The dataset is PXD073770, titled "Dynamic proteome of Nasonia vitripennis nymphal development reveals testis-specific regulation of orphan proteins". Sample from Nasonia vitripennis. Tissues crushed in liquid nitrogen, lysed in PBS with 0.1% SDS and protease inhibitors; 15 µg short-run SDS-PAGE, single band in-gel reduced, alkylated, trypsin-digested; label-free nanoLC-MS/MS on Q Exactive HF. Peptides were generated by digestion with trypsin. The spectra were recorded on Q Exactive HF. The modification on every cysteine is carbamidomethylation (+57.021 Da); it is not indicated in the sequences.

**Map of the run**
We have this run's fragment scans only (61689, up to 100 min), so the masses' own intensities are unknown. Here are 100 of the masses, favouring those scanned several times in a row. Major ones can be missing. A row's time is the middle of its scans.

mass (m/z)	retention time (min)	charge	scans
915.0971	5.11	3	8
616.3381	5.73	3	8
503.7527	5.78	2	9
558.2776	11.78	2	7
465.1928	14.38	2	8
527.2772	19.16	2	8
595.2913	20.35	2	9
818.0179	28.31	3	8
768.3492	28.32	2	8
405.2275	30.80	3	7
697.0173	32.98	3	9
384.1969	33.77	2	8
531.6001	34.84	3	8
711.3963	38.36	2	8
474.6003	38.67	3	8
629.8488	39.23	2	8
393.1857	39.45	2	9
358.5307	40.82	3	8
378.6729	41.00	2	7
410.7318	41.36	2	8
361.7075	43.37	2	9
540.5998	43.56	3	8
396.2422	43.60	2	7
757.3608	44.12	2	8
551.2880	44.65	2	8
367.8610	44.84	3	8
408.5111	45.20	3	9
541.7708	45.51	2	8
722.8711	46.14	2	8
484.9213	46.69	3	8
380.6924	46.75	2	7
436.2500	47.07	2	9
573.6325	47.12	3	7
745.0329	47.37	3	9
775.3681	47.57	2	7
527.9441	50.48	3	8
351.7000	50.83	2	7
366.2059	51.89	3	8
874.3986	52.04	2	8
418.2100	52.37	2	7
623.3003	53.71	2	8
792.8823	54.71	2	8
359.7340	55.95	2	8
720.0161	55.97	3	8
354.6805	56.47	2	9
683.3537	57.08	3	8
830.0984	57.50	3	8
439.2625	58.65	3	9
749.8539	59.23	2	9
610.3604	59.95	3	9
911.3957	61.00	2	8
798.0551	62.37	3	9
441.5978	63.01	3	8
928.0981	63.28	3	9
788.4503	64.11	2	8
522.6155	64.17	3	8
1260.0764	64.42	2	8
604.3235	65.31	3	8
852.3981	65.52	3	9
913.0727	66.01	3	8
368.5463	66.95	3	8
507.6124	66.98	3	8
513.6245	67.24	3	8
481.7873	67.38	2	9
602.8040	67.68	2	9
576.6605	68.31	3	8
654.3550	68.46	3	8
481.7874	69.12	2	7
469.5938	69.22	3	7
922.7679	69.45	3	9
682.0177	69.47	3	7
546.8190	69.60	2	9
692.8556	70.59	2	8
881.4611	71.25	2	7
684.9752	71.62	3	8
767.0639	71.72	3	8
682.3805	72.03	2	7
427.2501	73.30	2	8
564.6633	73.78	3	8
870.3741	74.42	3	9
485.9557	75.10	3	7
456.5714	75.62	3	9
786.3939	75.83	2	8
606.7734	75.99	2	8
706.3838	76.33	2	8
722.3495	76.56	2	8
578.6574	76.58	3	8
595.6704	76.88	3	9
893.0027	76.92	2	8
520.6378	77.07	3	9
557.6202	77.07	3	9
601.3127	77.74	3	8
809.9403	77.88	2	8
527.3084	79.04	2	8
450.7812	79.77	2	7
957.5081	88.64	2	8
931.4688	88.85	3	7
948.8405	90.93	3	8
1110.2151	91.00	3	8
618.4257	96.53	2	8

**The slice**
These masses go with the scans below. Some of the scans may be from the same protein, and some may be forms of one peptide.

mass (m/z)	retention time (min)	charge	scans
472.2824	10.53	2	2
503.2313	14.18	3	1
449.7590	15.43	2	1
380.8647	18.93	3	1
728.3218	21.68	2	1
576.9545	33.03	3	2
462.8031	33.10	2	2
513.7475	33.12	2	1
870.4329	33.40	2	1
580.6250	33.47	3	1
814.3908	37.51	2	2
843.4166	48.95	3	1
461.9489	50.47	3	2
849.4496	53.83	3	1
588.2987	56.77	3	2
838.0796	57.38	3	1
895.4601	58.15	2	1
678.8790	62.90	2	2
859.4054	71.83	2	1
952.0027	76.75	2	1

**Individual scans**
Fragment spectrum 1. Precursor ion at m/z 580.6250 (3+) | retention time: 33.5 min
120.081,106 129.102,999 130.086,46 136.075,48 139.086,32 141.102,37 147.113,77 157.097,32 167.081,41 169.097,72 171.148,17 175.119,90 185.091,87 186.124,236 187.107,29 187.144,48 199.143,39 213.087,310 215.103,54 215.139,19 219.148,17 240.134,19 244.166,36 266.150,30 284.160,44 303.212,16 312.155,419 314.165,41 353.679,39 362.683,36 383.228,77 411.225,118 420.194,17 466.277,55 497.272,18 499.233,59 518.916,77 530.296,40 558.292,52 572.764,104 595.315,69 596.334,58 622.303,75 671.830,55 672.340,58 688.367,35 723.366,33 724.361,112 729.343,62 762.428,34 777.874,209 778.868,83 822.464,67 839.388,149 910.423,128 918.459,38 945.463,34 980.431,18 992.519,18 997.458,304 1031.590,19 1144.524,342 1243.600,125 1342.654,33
Ranked matches:
1. GKPDVVFSADEEYKR - very strong, 99%
Protein: acetyl-CoA C-acetyltransferase (100117970, A0A7M7Q6S2)
Fragment matches:
120.081	Imm-F
136.075	Imm-Y
169.097	b2-17
171.148	internal VV-28
175.119	y1
185.091	internal PD-28
186.124	b2
187.107	internal DV-28
199.143	internal VV
213.087	internal PD
215.103	internal DV
240.134	b5-18^2
266.150	b3-17
303.212	y2
312.155	internal PDV
353.679	y5-18^2
362.683	y5^2
411.225	internal PDVV
420.194	y6^2
466.277	y3
497.272	b5
499.233	y8^2
518.916	y13^3
558.292	internal PDVVF
572.764	y9^2
595.315	y4
596.334	b6
622.303	y10^2
671.830	y11^2
724.361	y5
729.343	y12^2
777.874	y13^2
839.388	y6
910.423	y7
980.431	y8-17
997.458	y8
1144.524	y9
1243.600	y10
1342.654	y11

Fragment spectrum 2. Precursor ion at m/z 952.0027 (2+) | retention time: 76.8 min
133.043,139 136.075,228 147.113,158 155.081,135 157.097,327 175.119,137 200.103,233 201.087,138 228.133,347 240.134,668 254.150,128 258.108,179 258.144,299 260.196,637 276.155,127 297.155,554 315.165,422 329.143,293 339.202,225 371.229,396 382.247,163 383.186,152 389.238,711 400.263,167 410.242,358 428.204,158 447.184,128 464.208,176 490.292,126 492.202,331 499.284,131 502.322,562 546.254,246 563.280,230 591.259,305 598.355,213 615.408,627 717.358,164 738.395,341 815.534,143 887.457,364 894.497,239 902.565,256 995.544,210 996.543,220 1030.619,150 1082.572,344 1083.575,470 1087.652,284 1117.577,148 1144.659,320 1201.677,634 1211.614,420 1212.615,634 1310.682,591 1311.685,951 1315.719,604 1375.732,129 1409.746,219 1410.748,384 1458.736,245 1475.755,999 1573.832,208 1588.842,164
Ranked matches:
1. GVASICNGGGGASSILIEKL - very strong, 99%
Protein: acetyl-CoA C-acetyltransferase (100117970, A0A7M7Q6S2)
Fragment matches:
133.043	Imm-C(cam)
157.097	b2
228.133	b3
240.134	internal EK-18
258.144	internal EK
260.196	y2
297.155	b4-18
315.165	b4
371.229	y3-18
389.238	y3
410.242	b5-18
502.322	y4
615.408	y5
815.534	y7
902.565	y8
1030.619	y10
1087.652	y11
1144.659	y12
1201.677	y13
1315.719	y14
1458.736	y15-17
1475.755	y15
1588.842	y16

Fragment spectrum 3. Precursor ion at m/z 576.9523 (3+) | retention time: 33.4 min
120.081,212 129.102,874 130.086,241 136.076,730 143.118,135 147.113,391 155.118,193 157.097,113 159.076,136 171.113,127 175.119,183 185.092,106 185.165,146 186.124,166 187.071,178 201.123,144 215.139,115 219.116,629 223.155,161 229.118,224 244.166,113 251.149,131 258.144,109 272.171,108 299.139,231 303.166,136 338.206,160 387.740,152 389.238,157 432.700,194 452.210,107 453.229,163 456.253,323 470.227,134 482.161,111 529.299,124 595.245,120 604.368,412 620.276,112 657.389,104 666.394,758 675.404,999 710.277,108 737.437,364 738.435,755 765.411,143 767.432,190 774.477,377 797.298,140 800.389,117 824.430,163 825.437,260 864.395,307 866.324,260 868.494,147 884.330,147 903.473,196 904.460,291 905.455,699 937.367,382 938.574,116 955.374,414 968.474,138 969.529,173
Ranked matches:
1. NDDHLDSSAVASKLEK - very strong, 99%
Protein: Protein phosphatase inhibitor 2 (A0A7M7Q3A1)
Fragment matches:
129.102	y1-18
130.086	y1-17
147.113	y1
258.144	y2-18
338.206	y6^2
387.740	y7^2
389.238	y3
482.161	b4
595.245	b5
604.368	y5
657.389	y6-18
675.404	y6
710.277	b6
774.477	y7
797.298	b7
866.324	b8-18
884.330	b8
937.367	b9-18
955.374	b9

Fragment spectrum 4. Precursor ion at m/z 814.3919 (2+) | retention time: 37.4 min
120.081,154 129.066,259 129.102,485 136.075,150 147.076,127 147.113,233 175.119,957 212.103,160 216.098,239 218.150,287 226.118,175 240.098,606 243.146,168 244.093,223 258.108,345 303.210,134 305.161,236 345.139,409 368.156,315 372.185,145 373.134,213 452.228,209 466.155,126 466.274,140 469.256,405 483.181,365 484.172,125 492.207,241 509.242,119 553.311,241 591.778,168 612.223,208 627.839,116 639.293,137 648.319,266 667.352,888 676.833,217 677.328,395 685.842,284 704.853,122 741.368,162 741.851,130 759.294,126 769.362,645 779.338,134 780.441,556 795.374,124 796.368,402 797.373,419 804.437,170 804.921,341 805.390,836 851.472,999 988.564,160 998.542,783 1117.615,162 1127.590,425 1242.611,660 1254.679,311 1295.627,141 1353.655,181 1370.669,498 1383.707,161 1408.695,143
Ranked matches:
1. EQQDEFAINSYKR - very strong, 99%
Protein: acetyl-CoA C-acetyltransferase (100117970, A0A7M7Q6S2)
Fragment matches:
120.081	Imm-F
136.075	Imm-Y
175.119	y1
216.098	internal QD-28
240.098	b2-18
244.093	internal QD
258.108	b2
303.210	y2
368.156	b3-18
373.134	internal QDE
466.274	y3
483.181	b4-18
484.172	b4-17
553.311	y4
612.223	b5-18
667.352	y5
676.833	y11-18^2
677.328	y11-17^2
685.842	y11^2
759.294	b6-18
780.441	y6
805.390	p-18^2
851.472	y7
998.542	y8
1127.590	y9
1242.611	y10
1353.655	y11-17
1370.669	y11

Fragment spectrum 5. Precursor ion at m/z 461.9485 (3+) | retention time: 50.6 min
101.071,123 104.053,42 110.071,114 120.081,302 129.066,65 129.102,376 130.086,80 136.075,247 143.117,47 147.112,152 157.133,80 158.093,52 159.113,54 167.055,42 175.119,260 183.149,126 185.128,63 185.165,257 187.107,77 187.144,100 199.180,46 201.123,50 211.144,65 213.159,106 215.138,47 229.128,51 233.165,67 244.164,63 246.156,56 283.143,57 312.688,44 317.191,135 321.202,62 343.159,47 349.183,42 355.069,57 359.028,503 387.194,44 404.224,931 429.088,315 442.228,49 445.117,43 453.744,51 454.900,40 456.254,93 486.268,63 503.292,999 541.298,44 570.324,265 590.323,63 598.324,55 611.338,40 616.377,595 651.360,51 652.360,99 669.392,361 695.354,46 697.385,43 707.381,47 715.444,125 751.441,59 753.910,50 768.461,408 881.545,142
Ranked matches:
1. VKLNDVVIVSAAR - strong, 95%
Protein: acetyl-CoA C-acetyltransferase (100117970, A0A7M7Q6S2)
Fragment matches:
158.093	y1-17
159.113	internal VS-28
175.119	y1
185.165	internal VI-28
187.107	internal VS
211.144	b2-17
213.159	internal VI
229.128	y2-17
246.156	y2
317.191	y3
343.159	internal LND
387.194	y4-17
404.224	y4
442.228	internal LNDV
486.268	y5-17
503.292	y5
570.324	b5
616.377	y6
652.360	b6-17
669.392	b6
715.444	y7
751.441	b7-17
768.461	b7
881.545	b8

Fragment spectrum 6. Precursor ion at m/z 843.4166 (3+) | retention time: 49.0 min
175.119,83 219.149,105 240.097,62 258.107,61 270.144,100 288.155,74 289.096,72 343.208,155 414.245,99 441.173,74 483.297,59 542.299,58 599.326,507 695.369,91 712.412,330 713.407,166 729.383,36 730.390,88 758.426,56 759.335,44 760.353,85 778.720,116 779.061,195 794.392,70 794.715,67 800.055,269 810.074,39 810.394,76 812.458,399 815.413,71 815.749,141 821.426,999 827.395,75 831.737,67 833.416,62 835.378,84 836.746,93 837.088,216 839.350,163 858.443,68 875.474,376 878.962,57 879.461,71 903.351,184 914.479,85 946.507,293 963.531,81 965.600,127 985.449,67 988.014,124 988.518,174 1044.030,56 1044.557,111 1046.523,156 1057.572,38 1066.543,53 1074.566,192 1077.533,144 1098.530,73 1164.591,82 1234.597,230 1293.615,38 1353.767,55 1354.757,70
Ranked matches:
1. EQVKEVYM[+15.9949]GNVCQAYLGQAPAR via the M+1 peak - strong, 85%
Protein: acetyl-CoA C-acetyltransferase (100117970, A0A7M7Q6S2)
Fragment matches:
175.119	y1
240.097	b2-18
258.107	b2
343.208	y3
414.245	y4
542.299	y5
599.326	y6
695.369	b6-18
712.412	y7
800.055	y21^3
858.443	b7-18
875.474	y8
946.507	y9
1074.566	y10
1234.597	y11
1293.615	b11

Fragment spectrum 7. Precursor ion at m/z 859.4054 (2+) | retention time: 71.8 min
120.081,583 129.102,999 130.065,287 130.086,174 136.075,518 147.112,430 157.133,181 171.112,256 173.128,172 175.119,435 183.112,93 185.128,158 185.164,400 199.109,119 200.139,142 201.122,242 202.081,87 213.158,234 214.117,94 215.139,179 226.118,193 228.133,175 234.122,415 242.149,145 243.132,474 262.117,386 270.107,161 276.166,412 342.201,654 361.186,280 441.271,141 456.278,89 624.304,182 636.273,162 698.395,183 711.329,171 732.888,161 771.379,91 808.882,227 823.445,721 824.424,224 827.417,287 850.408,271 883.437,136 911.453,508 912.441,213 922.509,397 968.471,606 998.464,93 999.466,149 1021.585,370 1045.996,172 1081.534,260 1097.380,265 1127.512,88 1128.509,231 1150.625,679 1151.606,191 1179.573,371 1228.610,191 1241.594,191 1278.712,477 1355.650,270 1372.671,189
Ranked matches:
1. TPM[+15.9949]GSFLGSLSSMSATK - strong, 90%
Protein: acetyl-CoA C-acetyltransferase (100117970, A0A7M7Q6S2)
Fragment matches:
120.081	Imm-F
129.102	y1-18
130.086	y1-17
147.112	y1
171.112	a2
199.109	b2
624.304	y6
711.329	y7
808.882	y16^2
824.424	y8
850.408	p-18^2
911.453	y9
968.471	y10
1081.534	y11
1228.610	y12
1355.650	y14-17
1372.671	y14
Likely also present: NFVNIEDLENWHGK [z=2] - b2 262.117, b3 361.186, y7 883.437, y8 998.464, y9 1127.512

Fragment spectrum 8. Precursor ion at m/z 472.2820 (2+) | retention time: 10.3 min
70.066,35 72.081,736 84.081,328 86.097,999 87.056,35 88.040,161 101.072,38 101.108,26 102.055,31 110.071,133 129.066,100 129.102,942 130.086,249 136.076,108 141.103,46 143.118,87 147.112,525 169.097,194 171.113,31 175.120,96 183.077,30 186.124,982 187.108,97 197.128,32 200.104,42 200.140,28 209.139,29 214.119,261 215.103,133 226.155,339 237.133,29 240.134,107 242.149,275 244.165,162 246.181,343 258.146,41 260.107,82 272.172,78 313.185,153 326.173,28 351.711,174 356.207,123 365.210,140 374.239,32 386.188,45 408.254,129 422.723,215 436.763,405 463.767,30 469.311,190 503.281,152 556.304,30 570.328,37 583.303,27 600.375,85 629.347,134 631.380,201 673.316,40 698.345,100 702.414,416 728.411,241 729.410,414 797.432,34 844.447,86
Ranked matches:
1. AGIAKEQVK - very strong, 99%
Protein: acetyl-CoA C-acetyltransferase (100117970, A0A7M7Q6S2)
Fragment matches:
72.081	Imm-V
84.081	Imm-K-17
86.097	Imm-L/I
101.072	a2
101.108	Imm-K
102.055	Imm-E
129.066	b2
129.102	y1-18
130.086	y1-17
143.118	internal GI-28
147.112	y1
171.113	internal GI
200.140	internal AK
240.134	internal KE-18
242.149	b3
246.181	y2
258.146	internal KE
313.185	b4
351.711	y6^2
374.239	y3
408.254	y7^2
436.763	y8^2
463.767	p-17^2
503.281	y4
570.328	b6
631.380	y5
702.414	y6

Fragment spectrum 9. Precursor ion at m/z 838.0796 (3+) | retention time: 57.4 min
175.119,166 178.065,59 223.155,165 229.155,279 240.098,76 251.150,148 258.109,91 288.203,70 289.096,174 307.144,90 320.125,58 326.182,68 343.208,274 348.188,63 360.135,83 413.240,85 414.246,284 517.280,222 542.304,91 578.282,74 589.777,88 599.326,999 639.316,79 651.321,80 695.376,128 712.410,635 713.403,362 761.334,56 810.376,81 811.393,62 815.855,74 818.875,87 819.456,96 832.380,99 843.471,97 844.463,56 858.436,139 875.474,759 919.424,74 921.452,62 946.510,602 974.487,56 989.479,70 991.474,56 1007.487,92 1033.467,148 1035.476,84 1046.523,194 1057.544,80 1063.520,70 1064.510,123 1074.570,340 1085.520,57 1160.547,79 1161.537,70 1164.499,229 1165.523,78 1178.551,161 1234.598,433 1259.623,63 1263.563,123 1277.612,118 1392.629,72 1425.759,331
Ranked matches:
1. EQVKEVYMGNVCQAYLGQAPAR via the M+1 peak - very strong, 99%
Protein: acetyl-CoA C-acetyltransferase (100117970, A0A7M7Q6S2)
Fragment matches:
175.119	y1
240.098	b2-18
258.109	b2
289.096	internal CQ
326.182	y3-17
343.208	y3
348.188	b6-18^2
360.135	internal CQA
414.246	y4
542.304	y5
589.777	b10^2
599.326	y6
639.316	b11^2
695.376	b6-18
712.410	y7
818.875	b14^2
858.436	b7-18
875.474	y8
946.510	y9
989.479	b8-18
1007.487	b8
1057.544	y10-17
1064.510	b9
1074.570	y10
1160.547	b10-18
1178.551	b10
1234.598	y11
1277.612	b11

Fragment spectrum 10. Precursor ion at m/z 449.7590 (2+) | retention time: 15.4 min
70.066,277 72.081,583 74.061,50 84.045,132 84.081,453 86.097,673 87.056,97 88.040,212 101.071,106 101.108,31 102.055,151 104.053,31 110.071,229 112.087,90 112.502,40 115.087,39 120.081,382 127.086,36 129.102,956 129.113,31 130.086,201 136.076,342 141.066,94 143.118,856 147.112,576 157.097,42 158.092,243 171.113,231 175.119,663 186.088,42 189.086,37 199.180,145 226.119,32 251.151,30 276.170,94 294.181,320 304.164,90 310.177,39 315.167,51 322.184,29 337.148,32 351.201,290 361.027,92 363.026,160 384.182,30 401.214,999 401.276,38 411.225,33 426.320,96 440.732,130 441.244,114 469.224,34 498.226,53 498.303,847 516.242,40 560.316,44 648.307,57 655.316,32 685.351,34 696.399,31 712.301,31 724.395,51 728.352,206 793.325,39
Ranked matches:
1. LLRDPER - strong, 85%
Protein: Bee-milk protein (100120303, A0A7M6UD16)
Fragment matches:
70.066	Imm-P
84.045	Imm-E-18
86.097	Imm-L/I
88.040	Imm-D
102.055	Imm-E
112.087	Imm-R-17
129.113	Imm-R
158.092	y1-17
175.119	y1
199.180	a2
304.164	y2
384.182	y3-17
401.214	y3
441.244	p-17^2
498.226	y4-18
498.303	b4
516.242	y4
655.316	y5-17
696.399	a6
724.395	b6

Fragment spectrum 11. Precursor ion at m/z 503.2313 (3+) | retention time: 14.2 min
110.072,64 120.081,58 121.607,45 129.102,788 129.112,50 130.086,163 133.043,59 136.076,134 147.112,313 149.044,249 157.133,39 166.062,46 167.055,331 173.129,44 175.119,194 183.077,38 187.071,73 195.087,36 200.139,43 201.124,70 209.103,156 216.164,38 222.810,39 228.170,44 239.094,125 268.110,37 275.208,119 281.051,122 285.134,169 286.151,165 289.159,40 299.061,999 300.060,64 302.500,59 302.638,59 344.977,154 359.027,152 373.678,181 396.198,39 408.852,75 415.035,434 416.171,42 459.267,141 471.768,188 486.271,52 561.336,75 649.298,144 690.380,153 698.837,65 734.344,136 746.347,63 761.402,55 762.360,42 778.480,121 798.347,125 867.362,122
Ranked matches:
1. FHMGNCAENTAKK - very strong, 99%
Protein: acetyl-CoA C-acetyltransferase (100117970, A0A7M7Q6S2)
Fragment matches:
110.072	Imm-H
120.081	Imm-F
129.102	y1-18
130.086	y1-17
133.043	Imm-C(cam)
147.112	y1
275.208	y2
285.134	b2
416.171	b3
561.336	y5
690.380	y6
761.402	y7

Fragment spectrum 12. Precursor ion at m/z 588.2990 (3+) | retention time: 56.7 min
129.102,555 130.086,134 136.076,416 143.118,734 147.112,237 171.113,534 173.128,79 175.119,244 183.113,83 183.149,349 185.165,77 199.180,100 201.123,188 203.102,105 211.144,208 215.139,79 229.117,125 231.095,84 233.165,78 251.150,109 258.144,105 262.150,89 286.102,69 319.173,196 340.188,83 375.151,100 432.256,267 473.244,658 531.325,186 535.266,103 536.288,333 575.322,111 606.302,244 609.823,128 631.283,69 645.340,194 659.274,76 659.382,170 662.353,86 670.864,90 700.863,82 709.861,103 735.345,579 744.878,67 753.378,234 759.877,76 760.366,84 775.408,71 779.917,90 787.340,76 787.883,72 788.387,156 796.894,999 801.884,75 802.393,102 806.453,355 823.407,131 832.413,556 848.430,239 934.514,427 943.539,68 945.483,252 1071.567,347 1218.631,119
Ranked matches:
1. VASSEAFHQFQVLGSR - very strong, 99%
Protein: Bee-milk protein (100120303, A0A7M6UD16)
Fragment matches:
143.118	a2
171.113	b2
175.119	y1
258.144	b3
262.150	y2
319.173	y3
375.151	internal ASSE
432.256	y4
531.325	y5
536.288	y9^2
609.823	y10^2
645.340	y11^2
659.382	y6
700.863	y12-18^2
709.861	y12^2
753.378	y13^2
787.883	y14-18^2
788.387	y14-17^2
796.894	y14^2
806.453	y7
823.407	y15-18^2
832.413	y15^2
934.514	y8
1071.567	y9
1218.631	y10

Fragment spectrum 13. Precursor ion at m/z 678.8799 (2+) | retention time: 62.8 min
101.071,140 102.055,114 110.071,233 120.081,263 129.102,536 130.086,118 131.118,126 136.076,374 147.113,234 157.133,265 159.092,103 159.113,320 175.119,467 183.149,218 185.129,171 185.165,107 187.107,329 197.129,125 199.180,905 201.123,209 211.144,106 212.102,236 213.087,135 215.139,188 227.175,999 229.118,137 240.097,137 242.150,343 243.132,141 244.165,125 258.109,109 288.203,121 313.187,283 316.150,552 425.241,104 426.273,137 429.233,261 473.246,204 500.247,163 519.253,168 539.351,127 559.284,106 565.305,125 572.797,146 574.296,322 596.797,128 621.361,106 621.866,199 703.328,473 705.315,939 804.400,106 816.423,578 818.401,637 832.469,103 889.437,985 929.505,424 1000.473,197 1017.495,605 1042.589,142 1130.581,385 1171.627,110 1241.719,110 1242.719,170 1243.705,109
Ranked matches:
1. LLLQALGENTER - very strong, 99%
Protein: GTP cyclohydrolase 1 (100121765, A0A7M7TD10)
Fragment matches:
101.071	Imm-Q
102.055	Imm-E
175.119	y1
199.180	a2
227.175	b2
242.150	internal ALG
313.187	internal LQA
426.273	internal LLQA
500.247	y9-18^2
519.253	y4
539.351	b5
705.315	y6
818.401	y7
889.437	y8
1000.473	y9-17
1017.495	y9
1130.581	y10
Likely also present: SVEILLETPNSR [z=2] - b2 187.107, b3 316.150, b4 429.233, y4 473.246, y5 574.296, y7 816.423, y8 929.505, y9 1042.589, y10 1171.627

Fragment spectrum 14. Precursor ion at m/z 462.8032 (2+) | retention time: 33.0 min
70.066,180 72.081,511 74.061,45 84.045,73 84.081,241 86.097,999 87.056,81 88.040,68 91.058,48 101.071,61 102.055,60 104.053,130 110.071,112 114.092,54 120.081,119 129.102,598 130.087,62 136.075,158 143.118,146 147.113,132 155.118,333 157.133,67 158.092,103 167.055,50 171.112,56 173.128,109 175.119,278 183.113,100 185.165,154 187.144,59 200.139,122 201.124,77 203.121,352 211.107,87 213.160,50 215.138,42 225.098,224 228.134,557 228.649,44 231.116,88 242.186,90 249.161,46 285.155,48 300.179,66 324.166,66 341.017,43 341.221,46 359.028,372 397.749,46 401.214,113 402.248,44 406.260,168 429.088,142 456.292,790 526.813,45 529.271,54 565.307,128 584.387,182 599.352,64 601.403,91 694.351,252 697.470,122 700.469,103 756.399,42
Ranked matches:
1. LNLKPLAR - very strong, 99%
Protein: acetyl-CoA C-acetyltransferase (100117970, A0A7M7Q6S2)
Fragment matches:
70.066	Imm-P
84.081	Imm-K-17
86.097	Imm-L/I
87.056	Imm-N
158.092	y1-17
175.119	y1
200.139	a2
211.107	b2-17
228.134	b2
228.649	y4^2
341.221	b3
397.749	y7-17^2
406.260	y7^2
456.292	y4
584.387	y5
697.470	y6

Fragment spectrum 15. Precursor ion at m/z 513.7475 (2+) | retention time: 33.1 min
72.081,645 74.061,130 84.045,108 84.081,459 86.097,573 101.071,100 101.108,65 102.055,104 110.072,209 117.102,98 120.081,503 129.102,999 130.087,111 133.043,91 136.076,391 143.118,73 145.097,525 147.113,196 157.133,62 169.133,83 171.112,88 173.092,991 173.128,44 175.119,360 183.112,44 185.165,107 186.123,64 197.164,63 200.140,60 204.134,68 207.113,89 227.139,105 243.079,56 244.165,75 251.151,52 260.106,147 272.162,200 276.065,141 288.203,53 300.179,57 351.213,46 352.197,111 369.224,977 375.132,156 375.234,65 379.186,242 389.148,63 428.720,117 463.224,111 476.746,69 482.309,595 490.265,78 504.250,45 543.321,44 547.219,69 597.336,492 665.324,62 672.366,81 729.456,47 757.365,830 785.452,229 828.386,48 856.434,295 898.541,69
Ranked matches:
1. TPYNFEGAK - strong, 90%
Protein: Protein phosphatase inhibitor 2 (A0A7M7Q3A1)
Fragment matches:
74.061	a1
84.045	Imm-E-18
84.081	Imm-K-17
101.108	Imm-K
102.055	Imm-E
120.081	Imm-F
129.102	y1-18
130.087	y1-17
136.076	Imm-Y
147.113	y1
171.112	a2
200.140	y2-18
463.224	y8^2
665.324	y6
828.386	y7
Likely also present: KILETPGLR [z=2] - y1 175.119, y2 288.203, y5 543.321, y6 672.366, y7 785.452, y8 898.541

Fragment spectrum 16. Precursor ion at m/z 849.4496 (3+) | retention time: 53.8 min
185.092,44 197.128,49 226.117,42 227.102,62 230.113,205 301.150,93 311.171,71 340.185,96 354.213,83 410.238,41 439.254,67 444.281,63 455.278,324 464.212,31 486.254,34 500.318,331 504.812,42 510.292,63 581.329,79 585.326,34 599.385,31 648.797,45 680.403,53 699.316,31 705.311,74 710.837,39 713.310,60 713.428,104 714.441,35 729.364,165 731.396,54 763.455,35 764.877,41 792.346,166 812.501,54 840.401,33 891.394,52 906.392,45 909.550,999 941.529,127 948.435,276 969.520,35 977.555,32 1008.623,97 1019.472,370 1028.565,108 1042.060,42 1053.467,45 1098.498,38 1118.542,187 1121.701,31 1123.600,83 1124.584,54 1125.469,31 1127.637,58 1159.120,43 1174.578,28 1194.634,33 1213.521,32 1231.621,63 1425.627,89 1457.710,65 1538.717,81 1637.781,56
Ranked matches:
1. SAAAYEQNAFKDELVPVNVPQKK - very strong, 99%
Protein: acetyl-CoA C-acetyltransferase (100117970, A0A7M7Q6S2)
Fragment matches:
197.128	internal VP
226.117	internal PQ
230.113	b3
301.150	b4
311.171	internal PVN
354.213	internal PQK
410.238	internal VPVN
439.254	internal ELVP
455.278	y8^2
464.212	b5
486.254	internal KDEL
500.318	y4
504.812	y9^2
599.385	y5
648.797	b12^2
713.310	b13^2
713.428	y6
812.501	y7
906.392	b9
909.550	y8
1008.623	y9
1042.060	y18^2
1053.467	b10
1121.701	y10
1123.600	y19^2
1159.120	y20^2
1194.634	y21^2
1425.627	b13
1538.717	b14
1637.781	b15
Likely also present: VAAPELVAGVSGESEQR [z=2] - b6 581.329, y6 705.311, y7 792.346, y9 948.435, y10 1019.472, y11 1118.542, y12 1231.621, y14 1457.710

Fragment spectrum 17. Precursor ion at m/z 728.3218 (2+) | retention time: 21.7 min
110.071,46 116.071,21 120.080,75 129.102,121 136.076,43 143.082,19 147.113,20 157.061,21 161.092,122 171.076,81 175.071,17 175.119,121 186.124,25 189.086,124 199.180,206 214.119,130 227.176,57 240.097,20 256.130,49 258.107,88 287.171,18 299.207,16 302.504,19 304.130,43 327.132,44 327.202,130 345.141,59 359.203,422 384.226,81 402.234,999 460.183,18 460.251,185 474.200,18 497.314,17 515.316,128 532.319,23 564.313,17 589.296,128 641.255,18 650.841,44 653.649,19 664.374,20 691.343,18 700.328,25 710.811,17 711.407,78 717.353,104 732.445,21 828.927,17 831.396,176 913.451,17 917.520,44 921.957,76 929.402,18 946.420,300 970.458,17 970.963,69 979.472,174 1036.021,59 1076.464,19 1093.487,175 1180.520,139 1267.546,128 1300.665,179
Ranked matches:
1. TSSSFDNQETPSR - very strong, 99%
Protein: Protein phosphatase inhibitor 2 (A0A7M7Q3A1)
Fragment matches:
120.080	Imm-F
157.061	internal SS-18
161.092	a2
171.076	b2-18
175.071	internal SS
175.119	y1
189.086	b2
258.107	b3-18
345.141	b4-18
359.203	y3
460.251	y4
589.296	y5
700.328	y6-17
717.353	y6
831.396	y7
929.402	y8-17
946.420	y8
1076.464	y9-17
1093.487	y9
1180.520	y10
1267.546	y11

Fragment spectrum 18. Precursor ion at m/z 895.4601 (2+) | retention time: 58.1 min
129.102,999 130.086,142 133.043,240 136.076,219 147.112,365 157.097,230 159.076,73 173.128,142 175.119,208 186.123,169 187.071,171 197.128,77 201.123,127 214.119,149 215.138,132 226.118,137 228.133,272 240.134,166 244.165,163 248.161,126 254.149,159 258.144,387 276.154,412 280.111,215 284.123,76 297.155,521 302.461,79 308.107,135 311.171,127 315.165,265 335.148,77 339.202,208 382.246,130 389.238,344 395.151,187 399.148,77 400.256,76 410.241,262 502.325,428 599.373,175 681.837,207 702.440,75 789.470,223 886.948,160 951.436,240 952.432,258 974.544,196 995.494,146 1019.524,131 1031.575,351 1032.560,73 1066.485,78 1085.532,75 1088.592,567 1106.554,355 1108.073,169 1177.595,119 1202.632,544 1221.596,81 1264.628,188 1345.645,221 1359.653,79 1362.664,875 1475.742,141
Relative to scan 2, the neutral mass is about 113.09 Da lighter. The peaks in common include that scan's b2, b3 and b4. Moved by the same mass: scan 2's y2 to 147.112 (y1 here), y3 to 276.154 (y2 here), y4 to 389.238 (y3 here), y5 to 502.325 (y4 here), y7 to 702.440 (y6 here).
Ranked matches:
1. GVASICNGGGGASSILIEK - very strong, 99%
Protein: acetyl-CoA C-acetyltransferase (100117970, A0A7M7Q6S2)
Fragment matches:
129.102	a2
130.086	y1-17
133.043	Imm-C(cam)
147.112	y1
157.097	b2
159.076	internal AS
173.128	internal SI-28
201.123	internal SI
228.133	b3
258.144	y2-18
276.154	y2
297.155	b4-18
315.165	b4
389.238	y3
410.241	b5-18
502.325	y4
681.837	y14^2
702.440	y6
789.470	y7
886.948	p-17^2
974.544	y10
1031.575	y11
1088.592	y12
1202.632	y13
1345.645	y14-17
1362.664	y14
1475.742	y15

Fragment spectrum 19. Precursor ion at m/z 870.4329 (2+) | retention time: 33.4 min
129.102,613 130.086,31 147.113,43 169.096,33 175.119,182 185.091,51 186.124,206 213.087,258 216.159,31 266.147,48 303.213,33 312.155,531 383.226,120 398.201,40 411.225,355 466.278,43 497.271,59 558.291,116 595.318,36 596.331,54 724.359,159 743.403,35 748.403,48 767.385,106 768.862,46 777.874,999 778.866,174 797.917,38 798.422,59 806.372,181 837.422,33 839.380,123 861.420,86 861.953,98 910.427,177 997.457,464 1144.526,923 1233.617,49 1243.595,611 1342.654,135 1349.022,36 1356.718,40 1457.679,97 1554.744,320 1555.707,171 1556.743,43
The same neutral mass as scan 1, in a different charge state and at about the same time. The peaks in common include scan 1's y5, y6, y7, y8, y9, y10, y11 and y13^2.
Ranked matches:
1. GKPDVVFSADEEYKR - very strong, 99%
Protein: acetyl-CoA C-acetyltransferase (100117970, A0A7M7Q6S2)
Fragment matches:
169.096	b2-17
175.119	y1
185.091	internal PD-28
186.124	b2
213.087	internal PD
266.147	b3-17
303.213	y2
312.155	internal PDV
398.201	b4
411.225	internal PDVV
466.278	y3
497.271	b5
558.291	internal PDVVF
595.318	y4
596.331	b6
724.359	y5
743.403	b7
768.862	y13-18^2
777.874	y13^2
839.380	y6
861.420	p-18^2
910.427	y7
997.457	y8
1144.526	y9
1243.595	y10
1342.654	y11
1457.679	y12
1554.744	y13

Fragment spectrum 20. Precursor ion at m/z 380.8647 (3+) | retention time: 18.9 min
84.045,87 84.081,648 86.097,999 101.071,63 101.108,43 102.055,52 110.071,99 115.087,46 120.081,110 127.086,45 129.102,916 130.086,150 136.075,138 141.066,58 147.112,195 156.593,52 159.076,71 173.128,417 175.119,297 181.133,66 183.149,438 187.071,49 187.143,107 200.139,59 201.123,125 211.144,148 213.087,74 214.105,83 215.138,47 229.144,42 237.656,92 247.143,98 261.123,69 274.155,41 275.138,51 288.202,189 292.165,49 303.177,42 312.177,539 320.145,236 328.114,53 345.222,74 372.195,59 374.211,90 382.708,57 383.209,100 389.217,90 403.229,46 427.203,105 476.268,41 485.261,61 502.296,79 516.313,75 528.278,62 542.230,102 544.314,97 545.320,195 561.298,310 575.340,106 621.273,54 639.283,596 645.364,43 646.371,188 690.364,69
Ranked matches:
1. KYPIPDDHR - very strong, 99%
Protein: Bee-milk protein (100120303, A0A7M6UD16)
Fragment matches:
84.081	Imm-K-17
86.097	Imm-L/I
101.108	a1
110.071	Imm-H
136.075	Imm-Y
156.593	y2^2
175.119	y1
214.105	y3^2
274.155	b2-18
275.138	b2-17
292.165	b2
312.177	y2
320.145	y5^2
328.114	internal PDD
372.195	b3-17
389.217	b3
427.203	y3
502.296	b4
542.230	y4
621.273	y5-18
639.283	y5

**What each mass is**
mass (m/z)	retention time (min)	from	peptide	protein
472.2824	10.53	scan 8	AGIAKEQVK	acetyl-CoA C-acetyltransferase (A0A7M7Q6S2)
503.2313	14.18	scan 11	FHMGNCAENTAKK	acetyl-CoA C-acetyltransferase (A0A7M7Q6S2)
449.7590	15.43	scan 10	LLRDPER	Bee-milk protein (A0A7M6UD16)
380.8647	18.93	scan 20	KYPIPDDHR	Bee-milk protein (A0A7M6UD16)
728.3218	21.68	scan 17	TSSSFDNQETPSR	Protein phosphatase inhibitor 2 (A0A7M7Q3A1)
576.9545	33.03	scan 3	NDDHLDSSAVASKLEK	Protein phosphatase inhibitor 2 (A0A7M7Q3A1)
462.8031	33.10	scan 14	LNLKPLAR	acetyl-CoA C-acetyltransferase (A0A7M7Q6S2)
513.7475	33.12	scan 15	TPYNFEGAK	Protein phosphatase inhibitor 2 (A0A7M7Q3A1)
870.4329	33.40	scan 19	GKPDVVFSADEEYKR	acetyl-CoA C-acetyltransferase (A0A7M7Q6S2)
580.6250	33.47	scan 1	GKPDVVFSADEEYKR	acetyl-CoA C-acetyltransferase (A0A7M7Q6S2)
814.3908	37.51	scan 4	EQQDEFAINSYKR	acetyl-CoA C-acetyltransferase (A0A7M7Q6S2)
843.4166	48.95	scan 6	EQVKEVYM[+15.9949]GNVCQAYLGQAPAR via the M+1 peak	acetyl-CoA C-acetyltransferase (A0A7M7Q6S2)
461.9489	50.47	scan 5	VKLNDVVIVSAAR	acetyl-CoA C-acetyltransferase (A0A7M7Q6S2)
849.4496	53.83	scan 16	SAAAYEQNAFKDELVPVNVPQKK	acetyl-CoA C-acetyltransferase (A0A7M7Q6S2)
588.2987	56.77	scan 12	VASSEAFHQFQVLGSR	Bee-milk protein (A0A7M6UD16)
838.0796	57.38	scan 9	EQVKEVYMGNVCQAYLGQAPAR via the M+1 peak	acetyl-CoA C-acetyltransferase (A0A7M7Q6S2)
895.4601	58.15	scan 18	GVASICNGGGGASSILIEK	acetyl-CoA C-acetyltransferase (A0A7M7Q6S2)
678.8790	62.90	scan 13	LLLQALGENTER	GTP cyclohydrolase 1 (A0A7M7TD10)
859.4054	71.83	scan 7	TPM[+15.9949]GSFLGSLSSMSATK	acetyl-CoA C-acetyltransferase (A0A7M7Q6S2)
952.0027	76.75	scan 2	GVASICNGGGGASSILIEKL	acetyl-CoA C-acetyltransferase (A0A7M7Q6S2)

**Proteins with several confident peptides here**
- Scans 1, 2, 4, 5, 6, 7, 8, 9, 11, 14, 16, 18 and 19: 11 peptides of acetyl-CoA C-acetyltransferase (100117970, A0A7M7Q6S2). These scans cover residues 19-48, 61-87, 173-185, 191-241, 287-294 and 391-410 of its 497 residues.
- Scans 3, 15 and 17: 3 peptides of Protein phosphatase inhibitor 2 (A0A7M7Q3A1). These scans cover residues 16-28 and 61-85 of its 195 residues.
- Scans 10, 12 and 20: 3 peptides of Bee-milk protein (100120303, A0A7M6UD16). These scans cover residues 160-168 and 271-293 of its 456 residues.